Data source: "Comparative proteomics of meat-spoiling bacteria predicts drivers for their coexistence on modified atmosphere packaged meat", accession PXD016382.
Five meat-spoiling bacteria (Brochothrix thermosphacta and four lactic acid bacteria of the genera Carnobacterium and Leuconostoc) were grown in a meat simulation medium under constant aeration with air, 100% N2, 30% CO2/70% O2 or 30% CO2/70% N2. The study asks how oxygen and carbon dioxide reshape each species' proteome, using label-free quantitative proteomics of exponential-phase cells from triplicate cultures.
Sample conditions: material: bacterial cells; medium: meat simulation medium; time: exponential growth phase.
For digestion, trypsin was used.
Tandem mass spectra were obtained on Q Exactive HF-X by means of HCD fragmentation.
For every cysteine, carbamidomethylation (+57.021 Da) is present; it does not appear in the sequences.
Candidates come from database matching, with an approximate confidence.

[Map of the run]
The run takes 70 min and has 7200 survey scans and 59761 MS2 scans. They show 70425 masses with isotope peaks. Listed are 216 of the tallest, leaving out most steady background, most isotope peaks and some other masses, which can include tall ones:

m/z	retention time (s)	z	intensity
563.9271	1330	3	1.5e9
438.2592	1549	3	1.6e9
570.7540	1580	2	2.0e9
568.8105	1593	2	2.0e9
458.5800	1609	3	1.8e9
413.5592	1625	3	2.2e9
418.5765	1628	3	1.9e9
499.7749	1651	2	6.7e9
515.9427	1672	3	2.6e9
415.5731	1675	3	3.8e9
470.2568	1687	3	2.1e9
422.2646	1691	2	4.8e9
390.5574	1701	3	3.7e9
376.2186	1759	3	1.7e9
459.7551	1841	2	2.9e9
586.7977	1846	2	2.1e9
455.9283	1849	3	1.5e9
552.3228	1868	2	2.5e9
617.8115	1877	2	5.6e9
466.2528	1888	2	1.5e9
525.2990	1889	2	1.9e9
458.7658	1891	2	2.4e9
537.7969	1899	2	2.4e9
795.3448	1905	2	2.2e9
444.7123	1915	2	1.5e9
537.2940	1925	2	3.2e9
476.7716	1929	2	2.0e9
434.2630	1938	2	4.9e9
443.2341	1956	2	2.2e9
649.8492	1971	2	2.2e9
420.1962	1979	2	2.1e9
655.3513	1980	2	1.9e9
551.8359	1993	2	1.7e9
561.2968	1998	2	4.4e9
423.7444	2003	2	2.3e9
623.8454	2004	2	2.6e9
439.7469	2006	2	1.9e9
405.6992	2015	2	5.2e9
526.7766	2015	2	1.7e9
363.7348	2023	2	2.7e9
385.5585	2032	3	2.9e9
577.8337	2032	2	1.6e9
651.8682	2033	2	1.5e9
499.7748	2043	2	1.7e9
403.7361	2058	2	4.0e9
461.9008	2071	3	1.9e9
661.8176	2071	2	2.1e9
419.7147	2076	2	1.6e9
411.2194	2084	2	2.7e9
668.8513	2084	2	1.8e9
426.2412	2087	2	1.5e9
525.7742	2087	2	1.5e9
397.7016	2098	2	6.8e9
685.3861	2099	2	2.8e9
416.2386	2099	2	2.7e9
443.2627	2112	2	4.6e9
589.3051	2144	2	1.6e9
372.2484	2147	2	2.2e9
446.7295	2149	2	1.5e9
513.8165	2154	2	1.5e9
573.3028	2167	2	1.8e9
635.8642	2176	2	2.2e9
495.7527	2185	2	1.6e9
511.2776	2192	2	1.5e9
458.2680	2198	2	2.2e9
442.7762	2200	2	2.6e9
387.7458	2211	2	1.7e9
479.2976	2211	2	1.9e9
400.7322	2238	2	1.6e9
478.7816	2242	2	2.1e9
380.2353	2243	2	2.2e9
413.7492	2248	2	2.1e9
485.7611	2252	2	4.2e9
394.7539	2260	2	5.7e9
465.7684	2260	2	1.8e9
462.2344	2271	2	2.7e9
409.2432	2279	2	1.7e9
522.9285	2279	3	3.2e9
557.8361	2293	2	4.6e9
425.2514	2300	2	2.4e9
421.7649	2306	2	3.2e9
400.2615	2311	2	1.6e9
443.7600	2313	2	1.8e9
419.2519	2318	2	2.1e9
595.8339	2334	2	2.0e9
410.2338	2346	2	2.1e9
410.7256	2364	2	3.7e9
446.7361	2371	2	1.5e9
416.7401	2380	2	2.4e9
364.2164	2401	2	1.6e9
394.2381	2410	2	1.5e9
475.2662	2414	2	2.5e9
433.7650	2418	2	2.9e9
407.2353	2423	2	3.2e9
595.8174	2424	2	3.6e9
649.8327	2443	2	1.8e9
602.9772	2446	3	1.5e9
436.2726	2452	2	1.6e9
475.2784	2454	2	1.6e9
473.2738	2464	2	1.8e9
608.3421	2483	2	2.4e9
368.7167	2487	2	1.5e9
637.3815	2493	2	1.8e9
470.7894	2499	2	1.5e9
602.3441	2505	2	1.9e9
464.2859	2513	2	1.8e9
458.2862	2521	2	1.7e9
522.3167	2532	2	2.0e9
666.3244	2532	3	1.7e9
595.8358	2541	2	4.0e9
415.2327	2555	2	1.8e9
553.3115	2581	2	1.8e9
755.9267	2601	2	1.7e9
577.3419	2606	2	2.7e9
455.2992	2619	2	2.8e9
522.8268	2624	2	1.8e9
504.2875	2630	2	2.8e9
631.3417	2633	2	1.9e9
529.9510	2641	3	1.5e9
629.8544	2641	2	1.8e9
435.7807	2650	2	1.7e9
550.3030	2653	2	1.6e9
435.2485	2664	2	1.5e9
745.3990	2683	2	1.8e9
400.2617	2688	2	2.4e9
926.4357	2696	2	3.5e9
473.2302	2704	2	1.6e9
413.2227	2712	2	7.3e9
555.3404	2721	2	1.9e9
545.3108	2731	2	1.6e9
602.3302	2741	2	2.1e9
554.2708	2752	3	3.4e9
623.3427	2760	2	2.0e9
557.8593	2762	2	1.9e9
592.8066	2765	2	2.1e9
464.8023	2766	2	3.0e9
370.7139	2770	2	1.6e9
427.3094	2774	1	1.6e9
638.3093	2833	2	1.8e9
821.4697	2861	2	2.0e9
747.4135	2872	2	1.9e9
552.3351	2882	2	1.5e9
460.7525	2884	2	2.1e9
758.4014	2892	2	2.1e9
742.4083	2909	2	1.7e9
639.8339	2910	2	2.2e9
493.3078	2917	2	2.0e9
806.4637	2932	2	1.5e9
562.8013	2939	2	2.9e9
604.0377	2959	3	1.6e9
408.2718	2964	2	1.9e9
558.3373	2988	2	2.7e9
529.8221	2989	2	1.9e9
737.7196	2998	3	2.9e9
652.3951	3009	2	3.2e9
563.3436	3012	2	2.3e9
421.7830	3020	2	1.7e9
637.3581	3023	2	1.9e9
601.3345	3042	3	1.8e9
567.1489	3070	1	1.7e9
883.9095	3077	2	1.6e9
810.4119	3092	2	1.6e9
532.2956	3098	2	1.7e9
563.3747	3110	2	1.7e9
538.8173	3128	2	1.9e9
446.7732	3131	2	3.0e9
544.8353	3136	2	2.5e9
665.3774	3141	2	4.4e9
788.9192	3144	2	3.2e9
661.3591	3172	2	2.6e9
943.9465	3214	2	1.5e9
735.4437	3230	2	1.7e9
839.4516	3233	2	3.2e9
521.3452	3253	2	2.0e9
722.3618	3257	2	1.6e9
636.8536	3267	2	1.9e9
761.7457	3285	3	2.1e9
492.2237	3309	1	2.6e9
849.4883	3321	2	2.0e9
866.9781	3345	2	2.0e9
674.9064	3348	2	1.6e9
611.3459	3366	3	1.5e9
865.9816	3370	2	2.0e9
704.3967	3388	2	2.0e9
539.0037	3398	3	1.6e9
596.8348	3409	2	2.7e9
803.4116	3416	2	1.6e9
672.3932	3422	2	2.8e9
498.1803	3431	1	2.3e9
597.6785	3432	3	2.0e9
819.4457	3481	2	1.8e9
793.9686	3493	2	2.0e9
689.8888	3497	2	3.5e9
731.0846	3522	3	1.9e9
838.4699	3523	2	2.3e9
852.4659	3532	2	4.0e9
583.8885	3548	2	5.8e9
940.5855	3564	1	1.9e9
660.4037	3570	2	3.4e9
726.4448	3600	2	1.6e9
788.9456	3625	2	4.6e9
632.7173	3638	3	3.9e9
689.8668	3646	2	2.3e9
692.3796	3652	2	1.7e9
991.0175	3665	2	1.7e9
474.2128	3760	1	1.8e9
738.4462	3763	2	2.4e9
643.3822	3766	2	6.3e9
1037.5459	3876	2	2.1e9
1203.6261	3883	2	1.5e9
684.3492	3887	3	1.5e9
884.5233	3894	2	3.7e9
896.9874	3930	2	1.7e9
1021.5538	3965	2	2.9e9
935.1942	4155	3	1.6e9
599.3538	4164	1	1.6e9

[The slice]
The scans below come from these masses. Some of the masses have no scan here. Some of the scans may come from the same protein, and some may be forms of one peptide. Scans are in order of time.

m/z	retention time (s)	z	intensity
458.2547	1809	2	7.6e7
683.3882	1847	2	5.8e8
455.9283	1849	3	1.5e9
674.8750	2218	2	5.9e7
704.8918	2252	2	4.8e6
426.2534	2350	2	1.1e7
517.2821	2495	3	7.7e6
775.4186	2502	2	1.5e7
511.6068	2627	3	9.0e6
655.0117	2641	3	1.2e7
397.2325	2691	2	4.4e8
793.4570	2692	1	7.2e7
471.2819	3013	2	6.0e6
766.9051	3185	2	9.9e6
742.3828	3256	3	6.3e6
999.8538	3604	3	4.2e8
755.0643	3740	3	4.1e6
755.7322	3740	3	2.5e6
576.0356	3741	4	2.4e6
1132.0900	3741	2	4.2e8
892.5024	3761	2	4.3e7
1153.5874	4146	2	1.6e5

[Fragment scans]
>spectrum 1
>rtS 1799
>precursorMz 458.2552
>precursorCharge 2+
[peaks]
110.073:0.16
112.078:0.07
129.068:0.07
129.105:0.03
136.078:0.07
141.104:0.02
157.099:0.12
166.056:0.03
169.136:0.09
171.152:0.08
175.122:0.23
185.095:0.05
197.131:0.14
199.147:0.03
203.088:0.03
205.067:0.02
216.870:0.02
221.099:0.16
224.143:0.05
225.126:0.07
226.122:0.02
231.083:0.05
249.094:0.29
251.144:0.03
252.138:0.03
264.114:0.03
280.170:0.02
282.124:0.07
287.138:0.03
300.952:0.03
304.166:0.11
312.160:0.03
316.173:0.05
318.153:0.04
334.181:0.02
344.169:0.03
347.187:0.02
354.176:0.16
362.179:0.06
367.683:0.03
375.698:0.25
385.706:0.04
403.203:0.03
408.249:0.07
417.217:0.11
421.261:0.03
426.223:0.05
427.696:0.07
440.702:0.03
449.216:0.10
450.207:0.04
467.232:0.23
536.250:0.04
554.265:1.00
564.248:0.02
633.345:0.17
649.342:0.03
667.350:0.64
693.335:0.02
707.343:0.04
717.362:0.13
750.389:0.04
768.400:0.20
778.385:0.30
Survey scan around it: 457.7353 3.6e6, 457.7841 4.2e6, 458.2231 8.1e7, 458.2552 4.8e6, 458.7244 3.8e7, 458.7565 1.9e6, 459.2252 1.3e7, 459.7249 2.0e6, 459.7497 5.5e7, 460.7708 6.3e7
Match: not identified

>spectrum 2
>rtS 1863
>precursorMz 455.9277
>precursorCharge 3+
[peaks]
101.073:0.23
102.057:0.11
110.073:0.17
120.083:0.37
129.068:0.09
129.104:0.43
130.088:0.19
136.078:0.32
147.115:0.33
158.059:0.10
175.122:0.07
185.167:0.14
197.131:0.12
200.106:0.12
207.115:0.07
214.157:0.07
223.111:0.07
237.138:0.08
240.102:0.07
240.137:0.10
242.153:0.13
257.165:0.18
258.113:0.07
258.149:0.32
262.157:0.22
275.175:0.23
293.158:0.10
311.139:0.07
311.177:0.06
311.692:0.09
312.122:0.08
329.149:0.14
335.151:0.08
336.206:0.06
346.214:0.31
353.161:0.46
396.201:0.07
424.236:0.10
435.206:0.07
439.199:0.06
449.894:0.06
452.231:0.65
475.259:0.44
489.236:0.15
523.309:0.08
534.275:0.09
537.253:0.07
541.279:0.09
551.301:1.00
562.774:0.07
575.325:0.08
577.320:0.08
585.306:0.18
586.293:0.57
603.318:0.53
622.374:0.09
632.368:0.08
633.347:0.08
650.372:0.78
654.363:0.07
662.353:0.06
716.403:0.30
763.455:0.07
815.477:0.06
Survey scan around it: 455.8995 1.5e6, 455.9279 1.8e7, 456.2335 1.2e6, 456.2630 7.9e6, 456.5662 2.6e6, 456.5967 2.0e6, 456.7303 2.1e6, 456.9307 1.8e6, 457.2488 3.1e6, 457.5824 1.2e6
Match: TNHVVVIQEAQK, probability 99%
From: Alpha-ketoacid dehydrogenase subunit beta (pdhB, A0A1D2LSI4)
Marked peaks:
551.301: b5
650.372: b6
452.231: b4
586.293: y5-NH3
603.318: y5
353.161: b3
475.259: y4
129.104: y1-H2O
147.115: y1
258.149: y2-NH3
346.214: y3
716.403: y6
275.175: y2
101.073: Q immonium
130.088: y1-NH3
585.306: y5-H2O
257.165: y2-H2O
110.073: H immonium
329.149: int QEA
242.153: int IQ
200.106: int AQ
102.057: E immonium
293.158: y5-H2O(2+)
424.236: a4
534.275: b5-NH3
622.374: a6
335.151: b3-H2O
633.347: b6-NH3
523.309: a5
237.138: int HV
763.455: b7
258.113: int QE
214.157: int IQ-CO
240.102: int QE-H2O
311.139: int QEA-H2O
435.206: b4-NH3
815.477: y7
336.206: int HVV

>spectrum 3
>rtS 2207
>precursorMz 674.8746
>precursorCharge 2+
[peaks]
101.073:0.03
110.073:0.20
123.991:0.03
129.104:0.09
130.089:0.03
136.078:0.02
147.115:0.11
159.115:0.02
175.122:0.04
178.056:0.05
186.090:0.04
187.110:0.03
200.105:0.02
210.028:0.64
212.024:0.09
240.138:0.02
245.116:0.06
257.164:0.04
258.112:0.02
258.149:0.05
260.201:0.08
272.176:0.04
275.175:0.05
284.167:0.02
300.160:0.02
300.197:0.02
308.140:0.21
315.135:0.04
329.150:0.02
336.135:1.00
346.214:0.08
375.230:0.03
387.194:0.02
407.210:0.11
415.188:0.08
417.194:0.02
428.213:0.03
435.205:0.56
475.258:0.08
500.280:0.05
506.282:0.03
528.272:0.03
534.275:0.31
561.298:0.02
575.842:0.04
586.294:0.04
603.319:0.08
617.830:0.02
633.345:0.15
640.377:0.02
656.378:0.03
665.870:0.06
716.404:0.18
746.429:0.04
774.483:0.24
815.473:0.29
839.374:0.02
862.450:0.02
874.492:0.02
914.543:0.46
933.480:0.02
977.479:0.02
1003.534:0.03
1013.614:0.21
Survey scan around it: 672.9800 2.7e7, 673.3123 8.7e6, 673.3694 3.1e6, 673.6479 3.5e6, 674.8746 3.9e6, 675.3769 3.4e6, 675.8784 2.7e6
Against scan 2, this peptide measures about 17.03 Da lighter. The peaks in common include scan 2's y1, y2, y3, y4, y5, y6 and y7. Moved by the same mass: that scan's b3 to 336.135, b4 to 435.205, b5 to 534.275, b6 to 633.345, b7 to 746.429.
Match: TN(-17.03)HVVVIQEAQK, probability 75%
From: Alpha-ketoacid dehydrogenase subunit beta (pdhB, A0A1D2LSI4), if the peptide is right
Marked peaks:
336.135: b3
435.205: b4
914.543: y8
534.275: b5
815.473: y7
1013.614: y9
308.140: a3
110.073: H immonium
716.404: y6
633.345: b6
407.210: a4
147.115: y1
129.104: y1-H2O
346.214: y3
603.319: y5
475.258: y4
665.870: precursor-H2O(2+)
275.175: y2
258.149: y2-NH3
575.842: y10(2+)
746.429: b7
586.294: y5-NH3
257.164: y2-H2O
130.089: y1-NH3
1003.534: b9
101.073: Q immonium
506.282: a5
874.492: b8
329.150: int QEA
417.194: b4-H2O
258.112: int QE
200.105: int AQ

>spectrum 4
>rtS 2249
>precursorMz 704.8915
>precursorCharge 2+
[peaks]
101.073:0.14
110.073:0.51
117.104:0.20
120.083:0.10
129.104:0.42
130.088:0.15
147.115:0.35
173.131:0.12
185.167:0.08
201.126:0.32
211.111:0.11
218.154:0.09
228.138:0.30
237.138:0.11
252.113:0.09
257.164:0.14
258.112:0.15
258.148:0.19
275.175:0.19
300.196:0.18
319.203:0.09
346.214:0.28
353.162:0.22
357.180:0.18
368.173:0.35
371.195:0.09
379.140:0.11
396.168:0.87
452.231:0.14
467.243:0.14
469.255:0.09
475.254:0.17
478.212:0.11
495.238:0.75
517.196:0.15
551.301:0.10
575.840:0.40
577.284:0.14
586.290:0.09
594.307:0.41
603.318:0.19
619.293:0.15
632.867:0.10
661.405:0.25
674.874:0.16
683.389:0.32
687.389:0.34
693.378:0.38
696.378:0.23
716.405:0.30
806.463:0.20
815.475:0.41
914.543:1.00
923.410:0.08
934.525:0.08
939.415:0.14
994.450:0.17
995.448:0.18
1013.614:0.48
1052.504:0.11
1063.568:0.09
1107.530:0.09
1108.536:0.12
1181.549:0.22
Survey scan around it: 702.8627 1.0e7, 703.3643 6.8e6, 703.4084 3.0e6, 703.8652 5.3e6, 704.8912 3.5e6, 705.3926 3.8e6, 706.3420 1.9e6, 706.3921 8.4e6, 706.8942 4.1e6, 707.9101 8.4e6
Relative to scan 2, this peptide measures about 43.01 Da heavier. Recurring here: that scan's y1, y2, y3, y4, y5, y6 and y7. Moved by the same mass: that scan's b3 to 396.168, b4 to 495.238, b5 to 594.307, b6 to 693.378, b7 to 806.463.
Match: (+43.01)-TNHVVVIQEAQK, probability 90%
From: Alpha-ketoacid dehydrogenase subunit beta (pdhB, A0A1D2LSI4)
Marked peaks:
914.543: y8
396.168: b3
495.238: b4
110.073: H immonium
1013.614: y9
129.104: y1-H2O
815.475: y7
594.307: b5
575.840: y10(2+)
693.378: b6
368.173: a3
147.115: y1
716.405: y6
346.214: y3
696.378: precursor-NH3(2+)
806.463: b7
275.175: y2
603.318: y5
258.148: y2-NH3
475.254: y4
258.112: int QE
130.088: y1-NH3
257.164: y2-H2O
467.243: a4
101.073: Q immonium
577.284: b5-NH3
478.212: b4-NH3
237.138: int HV
379.140: b3-NH3
632.867: y11(2+)
252.113: int NH
586.290: y5-NH3
1063.568: b9
371.195: int IQE
934.525: b8

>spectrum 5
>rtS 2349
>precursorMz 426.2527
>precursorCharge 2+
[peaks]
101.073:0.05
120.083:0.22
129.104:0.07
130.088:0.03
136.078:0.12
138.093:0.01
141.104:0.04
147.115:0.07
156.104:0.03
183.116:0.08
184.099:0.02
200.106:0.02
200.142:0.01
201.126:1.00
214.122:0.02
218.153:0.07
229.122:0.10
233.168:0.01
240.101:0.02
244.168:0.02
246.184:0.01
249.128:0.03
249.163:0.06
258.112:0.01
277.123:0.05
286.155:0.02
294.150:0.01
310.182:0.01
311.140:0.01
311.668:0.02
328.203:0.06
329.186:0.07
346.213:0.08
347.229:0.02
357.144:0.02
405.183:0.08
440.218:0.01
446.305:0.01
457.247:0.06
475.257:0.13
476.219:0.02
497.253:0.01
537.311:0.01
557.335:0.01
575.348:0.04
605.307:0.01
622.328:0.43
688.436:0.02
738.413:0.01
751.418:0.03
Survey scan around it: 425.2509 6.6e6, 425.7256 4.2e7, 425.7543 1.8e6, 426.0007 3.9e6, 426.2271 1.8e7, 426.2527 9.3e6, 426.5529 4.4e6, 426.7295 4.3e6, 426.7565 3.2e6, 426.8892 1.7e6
Match: YLEVTVK, probability 90%
From: Beta-lactamase-related domain-containing protein (CNY62_10170, A0A1D2LFV7)
Marked peaks:
136.078: Y immonium
147.115: y1
129.104: y1-H2O
249.163: a2
575.348: y5
130.088: y1-NH3
688.436: y6
347.229: y3
557.335: y5-H2O
446.305: y4
246.184: y2

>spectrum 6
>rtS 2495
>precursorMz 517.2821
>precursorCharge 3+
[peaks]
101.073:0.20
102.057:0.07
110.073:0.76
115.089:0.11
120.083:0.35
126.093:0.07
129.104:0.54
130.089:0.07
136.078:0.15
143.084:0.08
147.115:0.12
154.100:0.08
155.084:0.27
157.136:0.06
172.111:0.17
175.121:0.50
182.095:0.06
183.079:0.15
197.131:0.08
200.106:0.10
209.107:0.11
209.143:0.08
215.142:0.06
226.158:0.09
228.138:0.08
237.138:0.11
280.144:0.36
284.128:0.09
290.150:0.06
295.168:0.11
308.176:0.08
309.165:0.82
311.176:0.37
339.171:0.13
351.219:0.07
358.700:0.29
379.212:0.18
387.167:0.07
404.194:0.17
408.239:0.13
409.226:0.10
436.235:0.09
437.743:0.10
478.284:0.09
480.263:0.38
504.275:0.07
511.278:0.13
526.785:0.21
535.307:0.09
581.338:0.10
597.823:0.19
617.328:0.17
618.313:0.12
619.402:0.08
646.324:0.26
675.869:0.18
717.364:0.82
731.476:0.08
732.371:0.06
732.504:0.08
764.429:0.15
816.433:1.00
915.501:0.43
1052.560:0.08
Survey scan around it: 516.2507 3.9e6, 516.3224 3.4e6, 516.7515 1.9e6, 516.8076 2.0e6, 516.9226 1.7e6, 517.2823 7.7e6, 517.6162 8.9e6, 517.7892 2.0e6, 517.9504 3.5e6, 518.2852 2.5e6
Match: QAGVAAHVVAEINDR, probability 99%
From: Alpha-ketoacid dehydrogenase subunit beta (pdhB, A0A1D2LSI4)
Marked peaks:
816.433: y7
717.364: y6
309.165: b7-H2O(2+)
110.073: H immonium
175.121: y1
915.501: y8
480.263: b6-H2O
280.144: int AAH
358.700: b8-H2O(2+)
646.324: y5
526.785: y9(2+)
101.073: a1
597.823: y11(2+)
379.212: int VAAH
675.869: y13(2+)
617.328: b7-H2O
404.194: y3
172.111: a2
183.079: b2-NH3
511.278: precursor-H2O(3+)
408.239: b9-H2O(2+)
339.171: b4-NH3
618.313: b7-NH3
237.138: int HV
209.107: int AH
115.089: int AA-CO
200.106: b2
409.226: b5-H2O
209.143: int HV-CO
143.084: int AA
228.138: int IN
308.176: int AHV
1052.560: y9
387.167: y3-NH3
102.057: E immonium
182.095: b2-H2O
290.150: y2

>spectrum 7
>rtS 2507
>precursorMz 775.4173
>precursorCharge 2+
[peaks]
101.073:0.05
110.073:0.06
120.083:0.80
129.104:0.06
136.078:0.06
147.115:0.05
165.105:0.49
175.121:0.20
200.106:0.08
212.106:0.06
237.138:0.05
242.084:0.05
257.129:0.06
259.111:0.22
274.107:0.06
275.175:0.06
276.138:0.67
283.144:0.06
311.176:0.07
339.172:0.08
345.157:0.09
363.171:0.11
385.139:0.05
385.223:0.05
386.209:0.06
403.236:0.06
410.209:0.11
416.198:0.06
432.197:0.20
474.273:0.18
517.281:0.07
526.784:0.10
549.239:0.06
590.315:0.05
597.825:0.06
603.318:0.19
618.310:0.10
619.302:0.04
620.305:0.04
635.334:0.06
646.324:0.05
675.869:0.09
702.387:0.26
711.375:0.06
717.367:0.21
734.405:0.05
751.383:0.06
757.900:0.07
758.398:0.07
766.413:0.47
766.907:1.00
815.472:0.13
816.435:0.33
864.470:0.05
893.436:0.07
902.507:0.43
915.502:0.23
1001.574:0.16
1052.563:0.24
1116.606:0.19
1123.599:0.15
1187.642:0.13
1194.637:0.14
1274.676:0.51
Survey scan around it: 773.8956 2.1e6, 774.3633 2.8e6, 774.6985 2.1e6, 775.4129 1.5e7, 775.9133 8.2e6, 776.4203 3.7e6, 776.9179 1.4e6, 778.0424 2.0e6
The same neutral mass as scan 6, in a different charge state and at about the same time. Shared peaks include that scan's y5, y6, y7, y8, y9, y9(2+), y11(2+) and y13(2+).
Match: QAGVAAHVVAEINDR, probability 98%
From: Alpha-ketoacid dehydrogenase subunit beta (pdhB, A0A1D2LSI4)
Marked peaks:
766.907: precursor-NH3(2+)
766.413: precursor-H2O(2+)
816.435: y7
702.387: y14-H2O(2+)
1052.563: y9
915.502: y8
717.367: y6
175.121: y1
1123.599: y10
1194.637: y11
410.209: b5-NH3
526.784: y9(2+)
618.310: b7-NH3
675.869: y13(2+)
339.172: b4-NH3
200.106: b2
517.281: y4
257.129: b3
597.825: y11(2+)
635.334: b7
110.073: H immonium
646.324: y5
734.405: b8
237.138: int HV
101.073: a1

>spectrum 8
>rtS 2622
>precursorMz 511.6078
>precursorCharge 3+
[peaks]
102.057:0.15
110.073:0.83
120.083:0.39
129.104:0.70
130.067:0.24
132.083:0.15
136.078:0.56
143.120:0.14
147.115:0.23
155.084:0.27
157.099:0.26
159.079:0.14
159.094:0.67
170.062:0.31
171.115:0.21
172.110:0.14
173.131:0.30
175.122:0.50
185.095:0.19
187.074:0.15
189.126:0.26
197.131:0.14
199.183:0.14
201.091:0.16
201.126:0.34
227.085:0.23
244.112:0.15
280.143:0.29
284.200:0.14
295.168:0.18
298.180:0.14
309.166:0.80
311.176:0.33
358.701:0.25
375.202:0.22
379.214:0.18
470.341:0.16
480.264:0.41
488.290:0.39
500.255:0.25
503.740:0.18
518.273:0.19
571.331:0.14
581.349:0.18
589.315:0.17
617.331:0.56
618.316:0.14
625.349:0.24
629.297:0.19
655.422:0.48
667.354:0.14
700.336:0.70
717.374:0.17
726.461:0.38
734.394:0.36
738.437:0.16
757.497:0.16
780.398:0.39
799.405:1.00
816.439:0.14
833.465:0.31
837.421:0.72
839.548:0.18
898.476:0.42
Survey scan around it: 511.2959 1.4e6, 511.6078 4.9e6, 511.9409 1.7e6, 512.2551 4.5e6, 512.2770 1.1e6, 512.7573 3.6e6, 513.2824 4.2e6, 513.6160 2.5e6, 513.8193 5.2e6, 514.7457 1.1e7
Against scan 7, the neutral mass is about 17.02 Da lighter. Shared peaks include scan 7's y1. Shifted by that mass: that scan's y4 to 500.255, y5 to 629.297, y6 to 700.336, y7 to 799.405, y8 to 898.476.
Match: QAGVAAHVVAEIN(-17.03)DR, probability 70%
From: Alpha-ketoacid dehydrogenase subunit beta (pdhB, A0A1D2LSI4), if the peptide is right
Marked peaks:
799.405: y7
110.073: H immonium
309.166: b7-H2O(2+)
700.336: y6
617.331: b7-H2O
175.122: y1
898.476: y8
480.264: b6-H2O
833.465: b9
280.143: int AAH
358.701: b8-H2O(2+)
500.255: y4
629.297: y5
518.273: y9(2+)
379.214: int VAAH
717.374: b8-NH3
589.315: y11(2+)
102.057: E immonium
172.110: a2
667.354: y13(2+)
618.316: b7-NH3
816.439: b9-NH3

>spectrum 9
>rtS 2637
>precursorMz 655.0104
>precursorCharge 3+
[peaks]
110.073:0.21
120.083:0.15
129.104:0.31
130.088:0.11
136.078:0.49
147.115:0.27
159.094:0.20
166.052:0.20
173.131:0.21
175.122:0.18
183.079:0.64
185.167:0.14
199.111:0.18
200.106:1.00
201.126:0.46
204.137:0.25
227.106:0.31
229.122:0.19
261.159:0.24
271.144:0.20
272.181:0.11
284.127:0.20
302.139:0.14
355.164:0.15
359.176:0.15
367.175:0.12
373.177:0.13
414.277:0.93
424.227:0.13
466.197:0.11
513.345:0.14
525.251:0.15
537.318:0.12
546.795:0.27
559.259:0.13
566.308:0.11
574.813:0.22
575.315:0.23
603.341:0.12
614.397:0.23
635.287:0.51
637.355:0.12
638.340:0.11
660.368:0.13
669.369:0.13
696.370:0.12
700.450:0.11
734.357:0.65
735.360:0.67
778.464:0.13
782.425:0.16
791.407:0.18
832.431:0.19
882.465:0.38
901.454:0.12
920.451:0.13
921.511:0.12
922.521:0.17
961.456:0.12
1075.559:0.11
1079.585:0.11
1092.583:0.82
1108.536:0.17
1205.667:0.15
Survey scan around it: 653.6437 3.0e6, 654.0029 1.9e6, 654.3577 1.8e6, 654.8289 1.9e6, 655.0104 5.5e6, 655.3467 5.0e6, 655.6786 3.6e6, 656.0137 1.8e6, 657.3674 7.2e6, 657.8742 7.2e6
Match: AQAETAWLPNKTDIYNK, probability 99%
From: Alpha-ketoacid dehydrogenase subunit beta (pdhB, A0A1D2LSI4)
Marked peaks:
200.106: b2
1092.583: y9
183.079: b2-NH3
136.078: Y immonium
882.465: y15(2+)
129.104: y1-H2O
147.115: y1
546.795: y9(2+)
261.159: y2
284.127: int AET-H2O
159.094: W immonium
271.144: b3
782.425: y13(2+)
359.176: int TAW
1205.667: y10
302.139: int AET
373.177: int AETA
669.369: int PNKTDI
424.227: y3
603.341: y10(2+)
1075.559: y9-NH3
130.088: y1-NH3

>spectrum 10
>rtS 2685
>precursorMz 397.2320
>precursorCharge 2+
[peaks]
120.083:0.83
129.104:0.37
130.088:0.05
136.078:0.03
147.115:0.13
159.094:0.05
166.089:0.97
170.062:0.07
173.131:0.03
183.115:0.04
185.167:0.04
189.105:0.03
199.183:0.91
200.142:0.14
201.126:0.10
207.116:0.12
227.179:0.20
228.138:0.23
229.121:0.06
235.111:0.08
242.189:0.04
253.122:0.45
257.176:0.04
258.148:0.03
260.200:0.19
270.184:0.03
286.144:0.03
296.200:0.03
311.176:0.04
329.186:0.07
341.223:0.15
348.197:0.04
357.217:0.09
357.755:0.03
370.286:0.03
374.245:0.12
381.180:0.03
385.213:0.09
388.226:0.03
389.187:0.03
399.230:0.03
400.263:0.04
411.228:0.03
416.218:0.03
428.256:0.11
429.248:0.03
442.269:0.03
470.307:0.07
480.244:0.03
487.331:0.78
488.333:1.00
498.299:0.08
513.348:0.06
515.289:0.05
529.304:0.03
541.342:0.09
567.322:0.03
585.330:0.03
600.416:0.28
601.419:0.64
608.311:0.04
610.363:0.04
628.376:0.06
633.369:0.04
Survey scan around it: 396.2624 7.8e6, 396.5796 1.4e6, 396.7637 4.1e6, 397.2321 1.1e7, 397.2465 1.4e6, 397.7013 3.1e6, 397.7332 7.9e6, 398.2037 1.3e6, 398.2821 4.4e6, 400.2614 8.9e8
Match: AKEVLSF, probability 98%
From: Alpha-ketoacid dehydrogenase subunit beta (pdhB, A0A1D2LSI4)
Marked peaks:
166.089: y1
120.083: F immonium
253.122: y2
200.142: b2
428.256: b4
541.342: b5
357.217: int KEV
235.111: y2-H2O
470.307: int KEVL
329.186: b3
628.376: b6
513.348: a5
183.115: b2-NH3
400.263: a4
311.176: b3-H2O
610.363: b6-H2O
348.197: y3-H2O
388.226: precursor-H2O(2+)
411.228: b4-NH3

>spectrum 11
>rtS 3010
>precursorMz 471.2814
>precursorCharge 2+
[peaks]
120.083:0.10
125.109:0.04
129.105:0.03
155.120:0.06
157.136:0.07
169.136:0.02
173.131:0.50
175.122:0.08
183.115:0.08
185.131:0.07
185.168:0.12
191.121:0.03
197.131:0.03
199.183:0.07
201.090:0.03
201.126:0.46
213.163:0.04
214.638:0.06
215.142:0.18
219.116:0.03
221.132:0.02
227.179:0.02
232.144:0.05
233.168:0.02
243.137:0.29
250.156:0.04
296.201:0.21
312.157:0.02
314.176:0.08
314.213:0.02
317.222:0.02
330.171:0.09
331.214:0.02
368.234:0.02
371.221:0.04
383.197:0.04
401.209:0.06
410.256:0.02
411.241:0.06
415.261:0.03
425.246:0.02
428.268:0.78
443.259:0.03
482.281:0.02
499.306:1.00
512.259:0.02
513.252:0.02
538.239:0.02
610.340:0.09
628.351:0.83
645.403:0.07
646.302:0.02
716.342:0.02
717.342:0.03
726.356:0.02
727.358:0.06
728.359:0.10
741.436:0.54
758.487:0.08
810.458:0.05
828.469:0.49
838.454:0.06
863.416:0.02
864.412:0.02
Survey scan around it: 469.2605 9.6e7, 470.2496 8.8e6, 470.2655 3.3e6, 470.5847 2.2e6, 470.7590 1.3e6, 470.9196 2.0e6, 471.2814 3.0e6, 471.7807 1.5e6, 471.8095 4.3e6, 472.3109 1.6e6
Match: LSLEAPVGR, probability 99%
From: Alpha-ketoacid dehydrogenase subunit beta (pdhB, A0A1D2LSI4)
Marked peaks:
499.306: y5
628.351: y6
428.268: y4
741.436: y7
173.131: a2
828.469: y8
201.126: b2
243.137: int LE
296.201: b3-H2O
215.142: int LE-CO
610.340: y6-H2O
330.171: int SLE
175.122: y1
314.176: int LEA
183.115: b2-H2O
401.209: int SLEA
411.241: y4-NH3
214.638: y4(2+)
810.458: y8-H2O
232.144: y2
371.221: y7(2+)
250.156: y5(2+)
197.131: int PV
201.090: int EA
443.259: b4
415.261: a4
314.213: b3
169.136: int PV-CO
331.214: y3
482.281: y5-NH3
410.256: y4-H2O
425.246: b4-H2O

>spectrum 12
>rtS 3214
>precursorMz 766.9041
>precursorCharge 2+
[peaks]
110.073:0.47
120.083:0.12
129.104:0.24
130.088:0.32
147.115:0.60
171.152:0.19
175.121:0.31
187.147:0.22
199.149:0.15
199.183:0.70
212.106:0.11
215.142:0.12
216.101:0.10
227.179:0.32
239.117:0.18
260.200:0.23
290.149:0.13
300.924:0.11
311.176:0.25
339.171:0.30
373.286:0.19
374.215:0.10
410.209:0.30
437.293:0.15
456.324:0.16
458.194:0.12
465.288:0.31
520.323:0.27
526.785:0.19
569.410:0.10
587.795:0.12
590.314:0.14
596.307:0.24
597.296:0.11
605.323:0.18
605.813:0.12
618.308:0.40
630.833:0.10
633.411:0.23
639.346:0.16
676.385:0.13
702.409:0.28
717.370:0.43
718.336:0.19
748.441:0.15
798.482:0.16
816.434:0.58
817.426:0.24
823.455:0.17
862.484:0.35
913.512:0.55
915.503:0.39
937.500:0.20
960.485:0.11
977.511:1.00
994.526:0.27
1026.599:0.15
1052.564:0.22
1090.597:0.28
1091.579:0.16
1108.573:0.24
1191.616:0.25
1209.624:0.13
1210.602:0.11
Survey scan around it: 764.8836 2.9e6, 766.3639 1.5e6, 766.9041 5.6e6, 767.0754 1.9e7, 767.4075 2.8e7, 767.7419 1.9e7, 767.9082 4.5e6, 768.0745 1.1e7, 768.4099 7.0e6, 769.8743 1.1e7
Compared with scan 7, the neutral mass is about 17.03 Da lighter. The peaks in common include scan 7's y1, y8, y9 and y9(2+). Shifted by that mass: that scan's b7 to 618.308.
Match: (-17.03)-QAGVAAHVVAEINDR, probability 99%
From: Alpha-ketoacid dehydrogenase subunit beta (pdhB, A0A1D2LSI4)
Marked peaks:
110.073: H immonium
618.308: b7
915.503: y8
175.121: y1
339.171: b4
410.209: b5
311.176: a4
1052.564: y9
526.785: y9(2+)
590.314: a7
290.149: y2
212.106: a3
Likely also present: IITHPNFNGNTLDNDIM(+15.99)LIK, charge 3, m/z 767.07; its peaks: y1 147.115, b2 227.179, y2 260.200, y3 373.286, b4 465.288, y4 520.323, y5 633.411, b6 676.385, y6 748.441, b7 823.455, y7 862.484, b8 937.500, y8 977.511, b9 994.526, y9 1090.597, b10 1108.573, b11 1209.624

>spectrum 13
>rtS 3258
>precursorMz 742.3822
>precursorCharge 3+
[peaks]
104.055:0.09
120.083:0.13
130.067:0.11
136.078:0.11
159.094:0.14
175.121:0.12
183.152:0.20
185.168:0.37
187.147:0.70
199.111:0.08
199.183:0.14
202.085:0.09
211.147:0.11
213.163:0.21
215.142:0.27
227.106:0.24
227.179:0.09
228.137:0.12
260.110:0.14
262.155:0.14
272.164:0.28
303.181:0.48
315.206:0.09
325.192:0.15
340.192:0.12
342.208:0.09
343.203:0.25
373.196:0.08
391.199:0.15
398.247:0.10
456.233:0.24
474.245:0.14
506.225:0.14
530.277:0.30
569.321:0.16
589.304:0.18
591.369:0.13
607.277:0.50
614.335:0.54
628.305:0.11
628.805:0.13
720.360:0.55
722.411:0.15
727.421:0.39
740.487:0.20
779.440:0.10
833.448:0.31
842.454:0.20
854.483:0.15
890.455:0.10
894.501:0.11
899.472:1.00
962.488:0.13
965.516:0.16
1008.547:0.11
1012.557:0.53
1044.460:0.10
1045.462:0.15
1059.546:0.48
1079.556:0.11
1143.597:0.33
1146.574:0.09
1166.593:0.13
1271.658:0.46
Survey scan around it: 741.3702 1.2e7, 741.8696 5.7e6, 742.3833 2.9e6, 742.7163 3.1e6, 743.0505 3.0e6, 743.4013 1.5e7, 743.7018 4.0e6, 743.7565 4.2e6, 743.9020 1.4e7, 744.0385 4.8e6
Match: LINHLMGWNSPELLTDESR, probability 99%
From: Beta-lactamase-related domain-containing protein (CNY62_10170, A0A1D2LFV7)
Marked peaks:
720.360: y6
607.277: y5
1059.546: y9
833.448: y7
530.277: y9(2+)
965.516: b8
722.411: b6
391.199: y3
506.225: y4
199.183: a2
159.094: W immonium
262.155: y2
962.488: y8
591.369: b5
1166.593: b10
340.192: int PEL
175.121: y1
1079.556: b9
779.440: b7
1146.574: y10
104.055: M immonium
227.179: b2

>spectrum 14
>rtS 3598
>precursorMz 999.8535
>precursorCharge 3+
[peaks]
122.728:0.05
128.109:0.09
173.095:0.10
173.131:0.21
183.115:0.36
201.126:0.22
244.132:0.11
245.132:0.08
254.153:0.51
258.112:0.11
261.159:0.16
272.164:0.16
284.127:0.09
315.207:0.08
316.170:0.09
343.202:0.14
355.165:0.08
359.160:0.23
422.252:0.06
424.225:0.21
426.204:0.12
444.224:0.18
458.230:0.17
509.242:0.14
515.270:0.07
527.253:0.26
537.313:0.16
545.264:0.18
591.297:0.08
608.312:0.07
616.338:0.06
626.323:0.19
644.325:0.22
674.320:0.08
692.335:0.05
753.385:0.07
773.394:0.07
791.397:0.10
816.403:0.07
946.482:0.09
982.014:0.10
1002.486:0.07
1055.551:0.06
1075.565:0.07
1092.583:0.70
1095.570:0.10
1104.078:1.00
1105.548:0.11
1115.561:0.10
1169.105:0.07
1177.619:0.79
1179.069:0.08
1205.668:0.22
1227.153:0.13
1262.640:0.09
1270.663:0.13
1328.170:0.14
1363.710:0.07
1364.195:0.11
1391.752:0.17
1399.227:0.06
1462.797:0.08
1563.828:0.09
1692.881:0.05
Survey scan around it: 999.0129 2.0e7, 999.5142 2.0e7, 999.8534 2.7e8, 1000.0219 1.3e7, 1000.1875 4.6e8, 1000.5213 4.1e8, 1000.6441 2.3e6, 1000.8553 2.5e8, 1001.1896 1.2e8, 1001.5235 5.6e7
Compared with scan 9, this peptide measures about 1034.53 Da heavier. Shared peaks include that scan's y2, y3, y9 and y10.
Match: VTAADSVFPFAQAETAWLPNKTDIYNK, probability 99%
From: Alpha-ketoacid dehydrogenase subunit beta (pdhB, A0A1D2LSI4)
Marked peaks:
1104.078: y19(2+)
1177.619: y20(2+)
1092.583: y9
254.153: b3-H2O
183.115: b2-H2O
527.253: b6-H2O
359.160: int TAAD
201.126: b2
1205.668: y10
173.131: a2
424.225: y3
626.323: b7-H2O
545.264: b6
458.230: b5
1391.752: y11
537.313: y4
272.164: b3
261.159: y2
343.202: b4
1328.170: y23(2+)
1227.153: y21(2+)
1270.663: y22(2+)
244.132: y2-NH3
258.112: int AAD
791.397: b8
1095.570: y19-NH3(2+)
982.014: y17(2+)
173.095: int TA
946.482: y16(2+)
1563.828: y13
316.170: int PFA
1462.797: y12
315.207: a4
245.132: int FP
1169.105: y20-NH3(2+)
515.270: int PFAQA
1075.565: y9-NH3
773.394: b8-H2O
1363.710: y24(2+)
753.385: y6
1399.227: y25(2+)
1055.551: y18(2+)
1692.881: y14

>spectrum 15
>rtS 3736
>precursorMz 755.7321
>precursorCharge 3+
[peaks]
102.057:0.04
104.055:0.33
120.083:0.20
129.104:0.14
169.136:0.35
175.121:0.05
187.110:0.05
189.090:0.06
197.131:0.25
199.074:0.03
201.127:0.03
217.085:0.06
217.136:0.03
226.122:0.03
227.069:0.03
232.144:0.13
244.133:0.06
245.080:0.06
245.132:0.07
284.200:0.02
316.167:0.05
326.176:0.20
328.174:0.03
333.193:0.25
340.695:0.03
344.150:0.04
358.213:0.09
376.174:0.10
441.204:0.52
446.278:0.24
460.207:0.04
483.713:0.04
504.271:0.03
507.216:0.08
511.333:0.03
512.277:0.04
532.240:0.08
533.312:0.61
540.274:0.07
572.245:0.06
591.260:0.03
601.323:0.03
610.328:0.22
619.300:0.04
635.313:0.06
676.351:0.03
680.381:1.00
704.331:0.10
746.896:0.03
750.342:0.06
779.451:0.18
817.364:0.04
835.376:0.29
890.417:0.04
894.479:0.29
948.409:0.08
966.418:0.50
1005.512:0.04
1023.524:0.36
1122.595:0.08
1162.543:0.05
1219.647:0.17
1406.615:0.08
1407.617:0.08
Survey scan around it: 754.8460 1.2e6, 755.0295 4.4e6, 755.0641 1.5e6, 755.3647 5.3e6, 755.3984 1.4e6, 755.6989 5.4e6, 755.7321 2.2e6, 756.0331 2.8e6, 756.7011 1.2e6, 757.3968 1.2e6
Match: unknown

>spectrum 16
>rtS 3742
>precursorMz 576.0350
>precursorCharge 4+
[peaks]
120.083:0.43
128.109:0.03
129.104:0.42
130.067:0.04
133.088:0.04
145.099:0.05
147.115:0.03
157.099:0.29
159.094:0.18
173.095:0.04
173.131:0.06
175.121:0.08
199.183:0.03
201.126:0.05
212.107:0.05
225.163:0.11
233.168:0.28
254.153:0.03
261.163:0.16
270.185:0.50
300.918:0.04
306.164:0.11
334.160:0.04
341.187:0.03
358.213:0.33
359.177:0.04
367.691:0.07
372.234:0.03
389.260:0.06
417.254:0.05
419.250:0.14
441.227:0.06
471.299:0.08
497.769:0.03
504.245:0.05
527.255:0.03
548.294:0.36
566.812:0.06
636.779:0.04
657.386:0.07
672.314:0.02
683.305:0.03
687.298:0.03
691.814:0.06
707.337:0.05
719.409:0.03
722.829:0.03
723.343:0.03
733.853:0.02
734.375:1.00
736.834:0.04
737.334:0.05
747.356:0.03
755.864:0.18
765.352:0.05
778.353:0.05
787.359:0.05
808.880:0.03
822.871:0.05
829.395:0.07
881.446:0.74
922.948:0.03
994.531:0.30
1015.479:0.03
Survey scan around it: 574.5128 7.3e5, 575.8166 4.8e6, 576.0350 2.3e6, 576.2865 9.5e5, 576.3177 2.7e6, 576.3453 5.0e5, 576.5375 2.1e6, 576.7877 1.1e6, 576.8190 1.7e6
Match: VTAADSVFPFAQAETAWLPNK with a calcium ion in place of two protons (+37.947 Da) (unlocalised), probability 40%
From: Alpha-ketoacid dehydrogenase subunit beta (pdhB, A0A1D2LSI4), if the peptide is right
Marked peaks:
120.083: F immonium
129.104: y1-H2O
358.213: y3
755.864: y13(2+)
159.094: W immonium
261.163: y2
471.299: y4
657.386: y5
829.395: y14(2+)
173.131: a2
201.126: b2
707.337: y12(2+)
359.177: int TAW
341.187: y3-NH3
527.255: b6-H2O
747.356: y13-NH3(2+)
147.115: y1
1015.479: y18(2+)
254.153: b3-H2O

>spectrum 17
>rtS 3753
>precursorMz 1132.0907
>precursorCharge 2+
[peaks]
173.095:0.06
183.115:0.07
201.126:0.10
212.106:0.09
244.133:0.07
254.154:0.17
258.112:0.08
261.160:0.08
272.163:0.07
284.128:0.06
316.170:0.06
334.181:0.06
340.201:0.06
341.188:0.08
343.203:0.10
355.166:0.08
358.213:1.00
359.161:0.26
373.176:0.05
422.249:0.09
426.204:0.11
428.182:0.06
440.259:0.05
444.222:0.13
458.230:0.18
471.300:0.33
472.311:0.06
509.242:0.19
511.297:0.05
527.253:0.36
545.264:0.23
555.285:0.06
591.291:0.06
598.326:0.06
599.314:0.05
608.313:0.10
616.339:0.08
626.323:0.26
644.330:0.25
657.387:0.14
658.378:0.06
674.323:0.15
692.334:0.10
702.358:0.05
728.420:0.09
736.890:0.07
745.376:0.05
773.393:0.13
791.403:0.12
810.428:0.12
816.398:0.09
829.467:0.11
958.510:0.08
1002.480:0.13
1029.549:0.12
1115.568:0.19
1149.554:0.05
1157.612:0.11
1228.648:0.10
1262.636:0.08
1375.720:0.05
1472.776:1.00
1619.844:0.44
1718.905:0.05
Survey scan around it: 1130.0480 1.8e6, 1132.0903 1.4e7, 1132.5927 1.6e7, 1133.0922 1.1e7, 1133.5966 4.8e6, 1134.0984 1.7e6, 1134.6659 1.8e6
Compared with scan 14, the neutral mass is about 734.37 Da lighter. Recurring here: that scan's b2, b3, b4, b5, b6, b8 and y2. Moved by the same mass: that scan's y9 to 358.213 (y3 here), y10 to 471.300 (y4 here), y11 to 657.387 (y5 here), y12 to 728.420 (y6 here), y13 to 829.467 (y7 here).
Match: VTAADSVFPFAQAETAWLPNK, probability 99%
From: Alpha-ketoacid dehydrogenase subunit beta (pdhB, A0A1D2LSI4)
Marked peaks:
358.213: y3
1472.776: y13
1619.844: y14
527.253: b6-H2O
471.300: y4
626.323: b7-H2O
359.161: int TAAD
644.330: b7
545.264: b6
458.230: b5
254.154: b3-H2O
657.387: y5
773.393: b8-H2O
791.403: b8
810.428: y14(2+)
1029.549: y9
829.467: y7
1157.612: y10
343.203: b4
1228.648: y11
201.126: b2
212.106: int PN
728.420: y6
258.112: int AAD
341.188: y3-NH3
261.160: y2
616.339: a7
958.510: y8
736.890: y13(2+)
183.115: b2-H2O
272.163: b3
244.133: y2-NH3
173.095: int TA
334.181: int SVF
316.170: int PFA
340.201: y3-H2O
373.176: int ADSV
1375.720: y12
1718.905: y15

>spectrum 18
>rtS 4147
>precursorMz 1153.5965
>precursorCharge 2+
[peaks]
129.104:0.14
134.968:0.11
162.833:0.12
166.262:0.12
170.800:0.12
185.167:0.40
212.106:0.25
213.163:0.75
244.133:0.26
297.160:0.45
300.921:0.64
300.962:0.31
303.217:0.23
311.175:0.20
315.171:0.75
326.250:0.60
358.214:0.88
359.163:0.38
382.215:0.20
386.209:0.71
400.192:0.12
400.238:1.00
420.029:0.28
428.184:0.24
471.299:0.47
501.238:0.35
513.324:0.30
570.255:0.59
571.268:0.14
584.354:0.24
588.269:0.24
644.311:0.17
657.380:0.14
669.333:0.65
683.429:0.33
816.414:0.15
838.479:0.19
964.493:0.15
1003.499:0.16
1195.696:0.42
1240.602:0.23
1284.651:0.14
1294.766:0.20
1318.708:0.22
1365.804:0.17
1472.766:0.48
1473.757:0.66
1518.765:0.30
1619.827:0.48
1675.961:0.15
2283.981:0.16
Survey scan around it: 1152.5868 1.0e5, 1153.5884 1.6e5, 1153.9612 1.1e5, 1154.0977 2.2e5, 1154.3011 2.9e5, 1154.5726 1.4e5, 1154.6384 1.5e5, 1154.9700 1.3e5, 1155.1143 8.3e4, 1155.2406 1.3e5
Against scan 17, this peptide measures about 43.01 Da heavier. The peaks in common include that scan's y3, y4, y5 and y13. Shifted by that mass: scan 17's b2 to 244.133, b3 to 315.171, b4 to 386.209, b5 to 501.238, b6 to 588.269.
Match: (+43.01)-VTAADSVFPFAQAETAWLPNK, probability 85%
From: Alpha-ketoacid dehydrogenase subunit beta (pdhB, A0A1D2LSI4)
Marked peaks:
358.214: y3
315.171: b3
386.209: b4
1473.757: y13 isotope
669.333: b7-H2O
570.255: b6-H2O
1472.766: y13
471.299: y4
297.160: b3-H2O
359.163: int TAAD
501.238: b5
244.133: b2
588.269: b6
644.311: int PFAQAE
657.380: y5
129.104: y1-H2O
400.192: int AQAE

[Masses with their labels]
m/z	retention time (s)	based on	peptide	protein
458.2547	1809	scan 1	unknown	-
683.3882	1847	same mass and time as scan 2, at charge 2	TNHVVVIQEAQK	pdhB
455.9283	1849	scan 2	TNHVVVIQEAQK	pdhB
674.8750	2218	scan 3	TN(-17.03)HVVVIQEAQK (uncertain)	pdhB, if the peptide is right
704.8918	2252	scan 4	(+43.01)-TNHVVVIQEAQK	pdhB
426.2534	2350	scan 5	YLEVTVK	Beta-lactamase-related domain-containing protein (A0A1D2LFV7)
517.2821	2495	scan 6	QAGVAAHVVAEINDR	pdhB
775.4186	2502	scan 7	QAGVAAHVVAEINDR	pdhB
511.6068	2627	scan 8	QAGVAAHVVAEIN(-17.03)DR (uncertain)	pdhB, if the peptide is right
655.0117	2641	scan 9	AQAETAWLPNKTDIYNK	pdhB
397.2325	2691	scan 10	AKEVLSF	pdhB
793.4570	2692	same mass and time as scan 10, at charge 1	AKEVLSF	pdhB
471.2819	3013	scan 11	LSLEAPVGR	pdhB
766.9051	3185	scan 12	(-17.03)-QAGVAAHVVAEINDR	pdhB
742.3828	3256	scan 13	LINHLMGWNSPELLTDESR	Beta-lactamase-related domain-containing protein (A0A1D2LFV7)
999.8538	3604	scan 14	VTAADSVFPFAQAETAWLPNKTDIYNK	pdhB
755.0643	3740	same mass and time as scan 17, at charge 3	VTAADSVFPFAQAETAWLPNK	pdhB
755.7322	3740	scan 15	unknown	-
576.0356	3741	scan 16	VTAADSVFPFAQAETAWLPNK with a calcium ion in place of two protons (+37.947 Da); the site is not settled (only a guess)	pdhB, if the peptide is right
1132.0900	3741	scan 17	VTAADSVFPFAQAETAWLPNK	pdhB
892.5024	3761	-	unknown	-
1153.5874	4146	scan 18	(+43.01)-VTAADSVFPFAQAETAWLPNK	pdhB

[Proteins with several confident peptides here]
- Scans 2, 4, 6, 7, 9, 10, 11, 12, 14, 17 and 18: 7 peptides of Alpha-ketoacid dehydrogenase subunit beta (pdhB, A0A1D2LSI4). These scans cover residues 254-280 and 283-325 of its 325 residues. Scans 3, 8 and 16 may belong here too.
- Scans 5 and 13: 2 peptides of Beta-lactamase-related domain-containing protein (CNY62_10170, A0A1D2LFV7). These scans cover residues 92-98 and 233-251 of its 332 residues.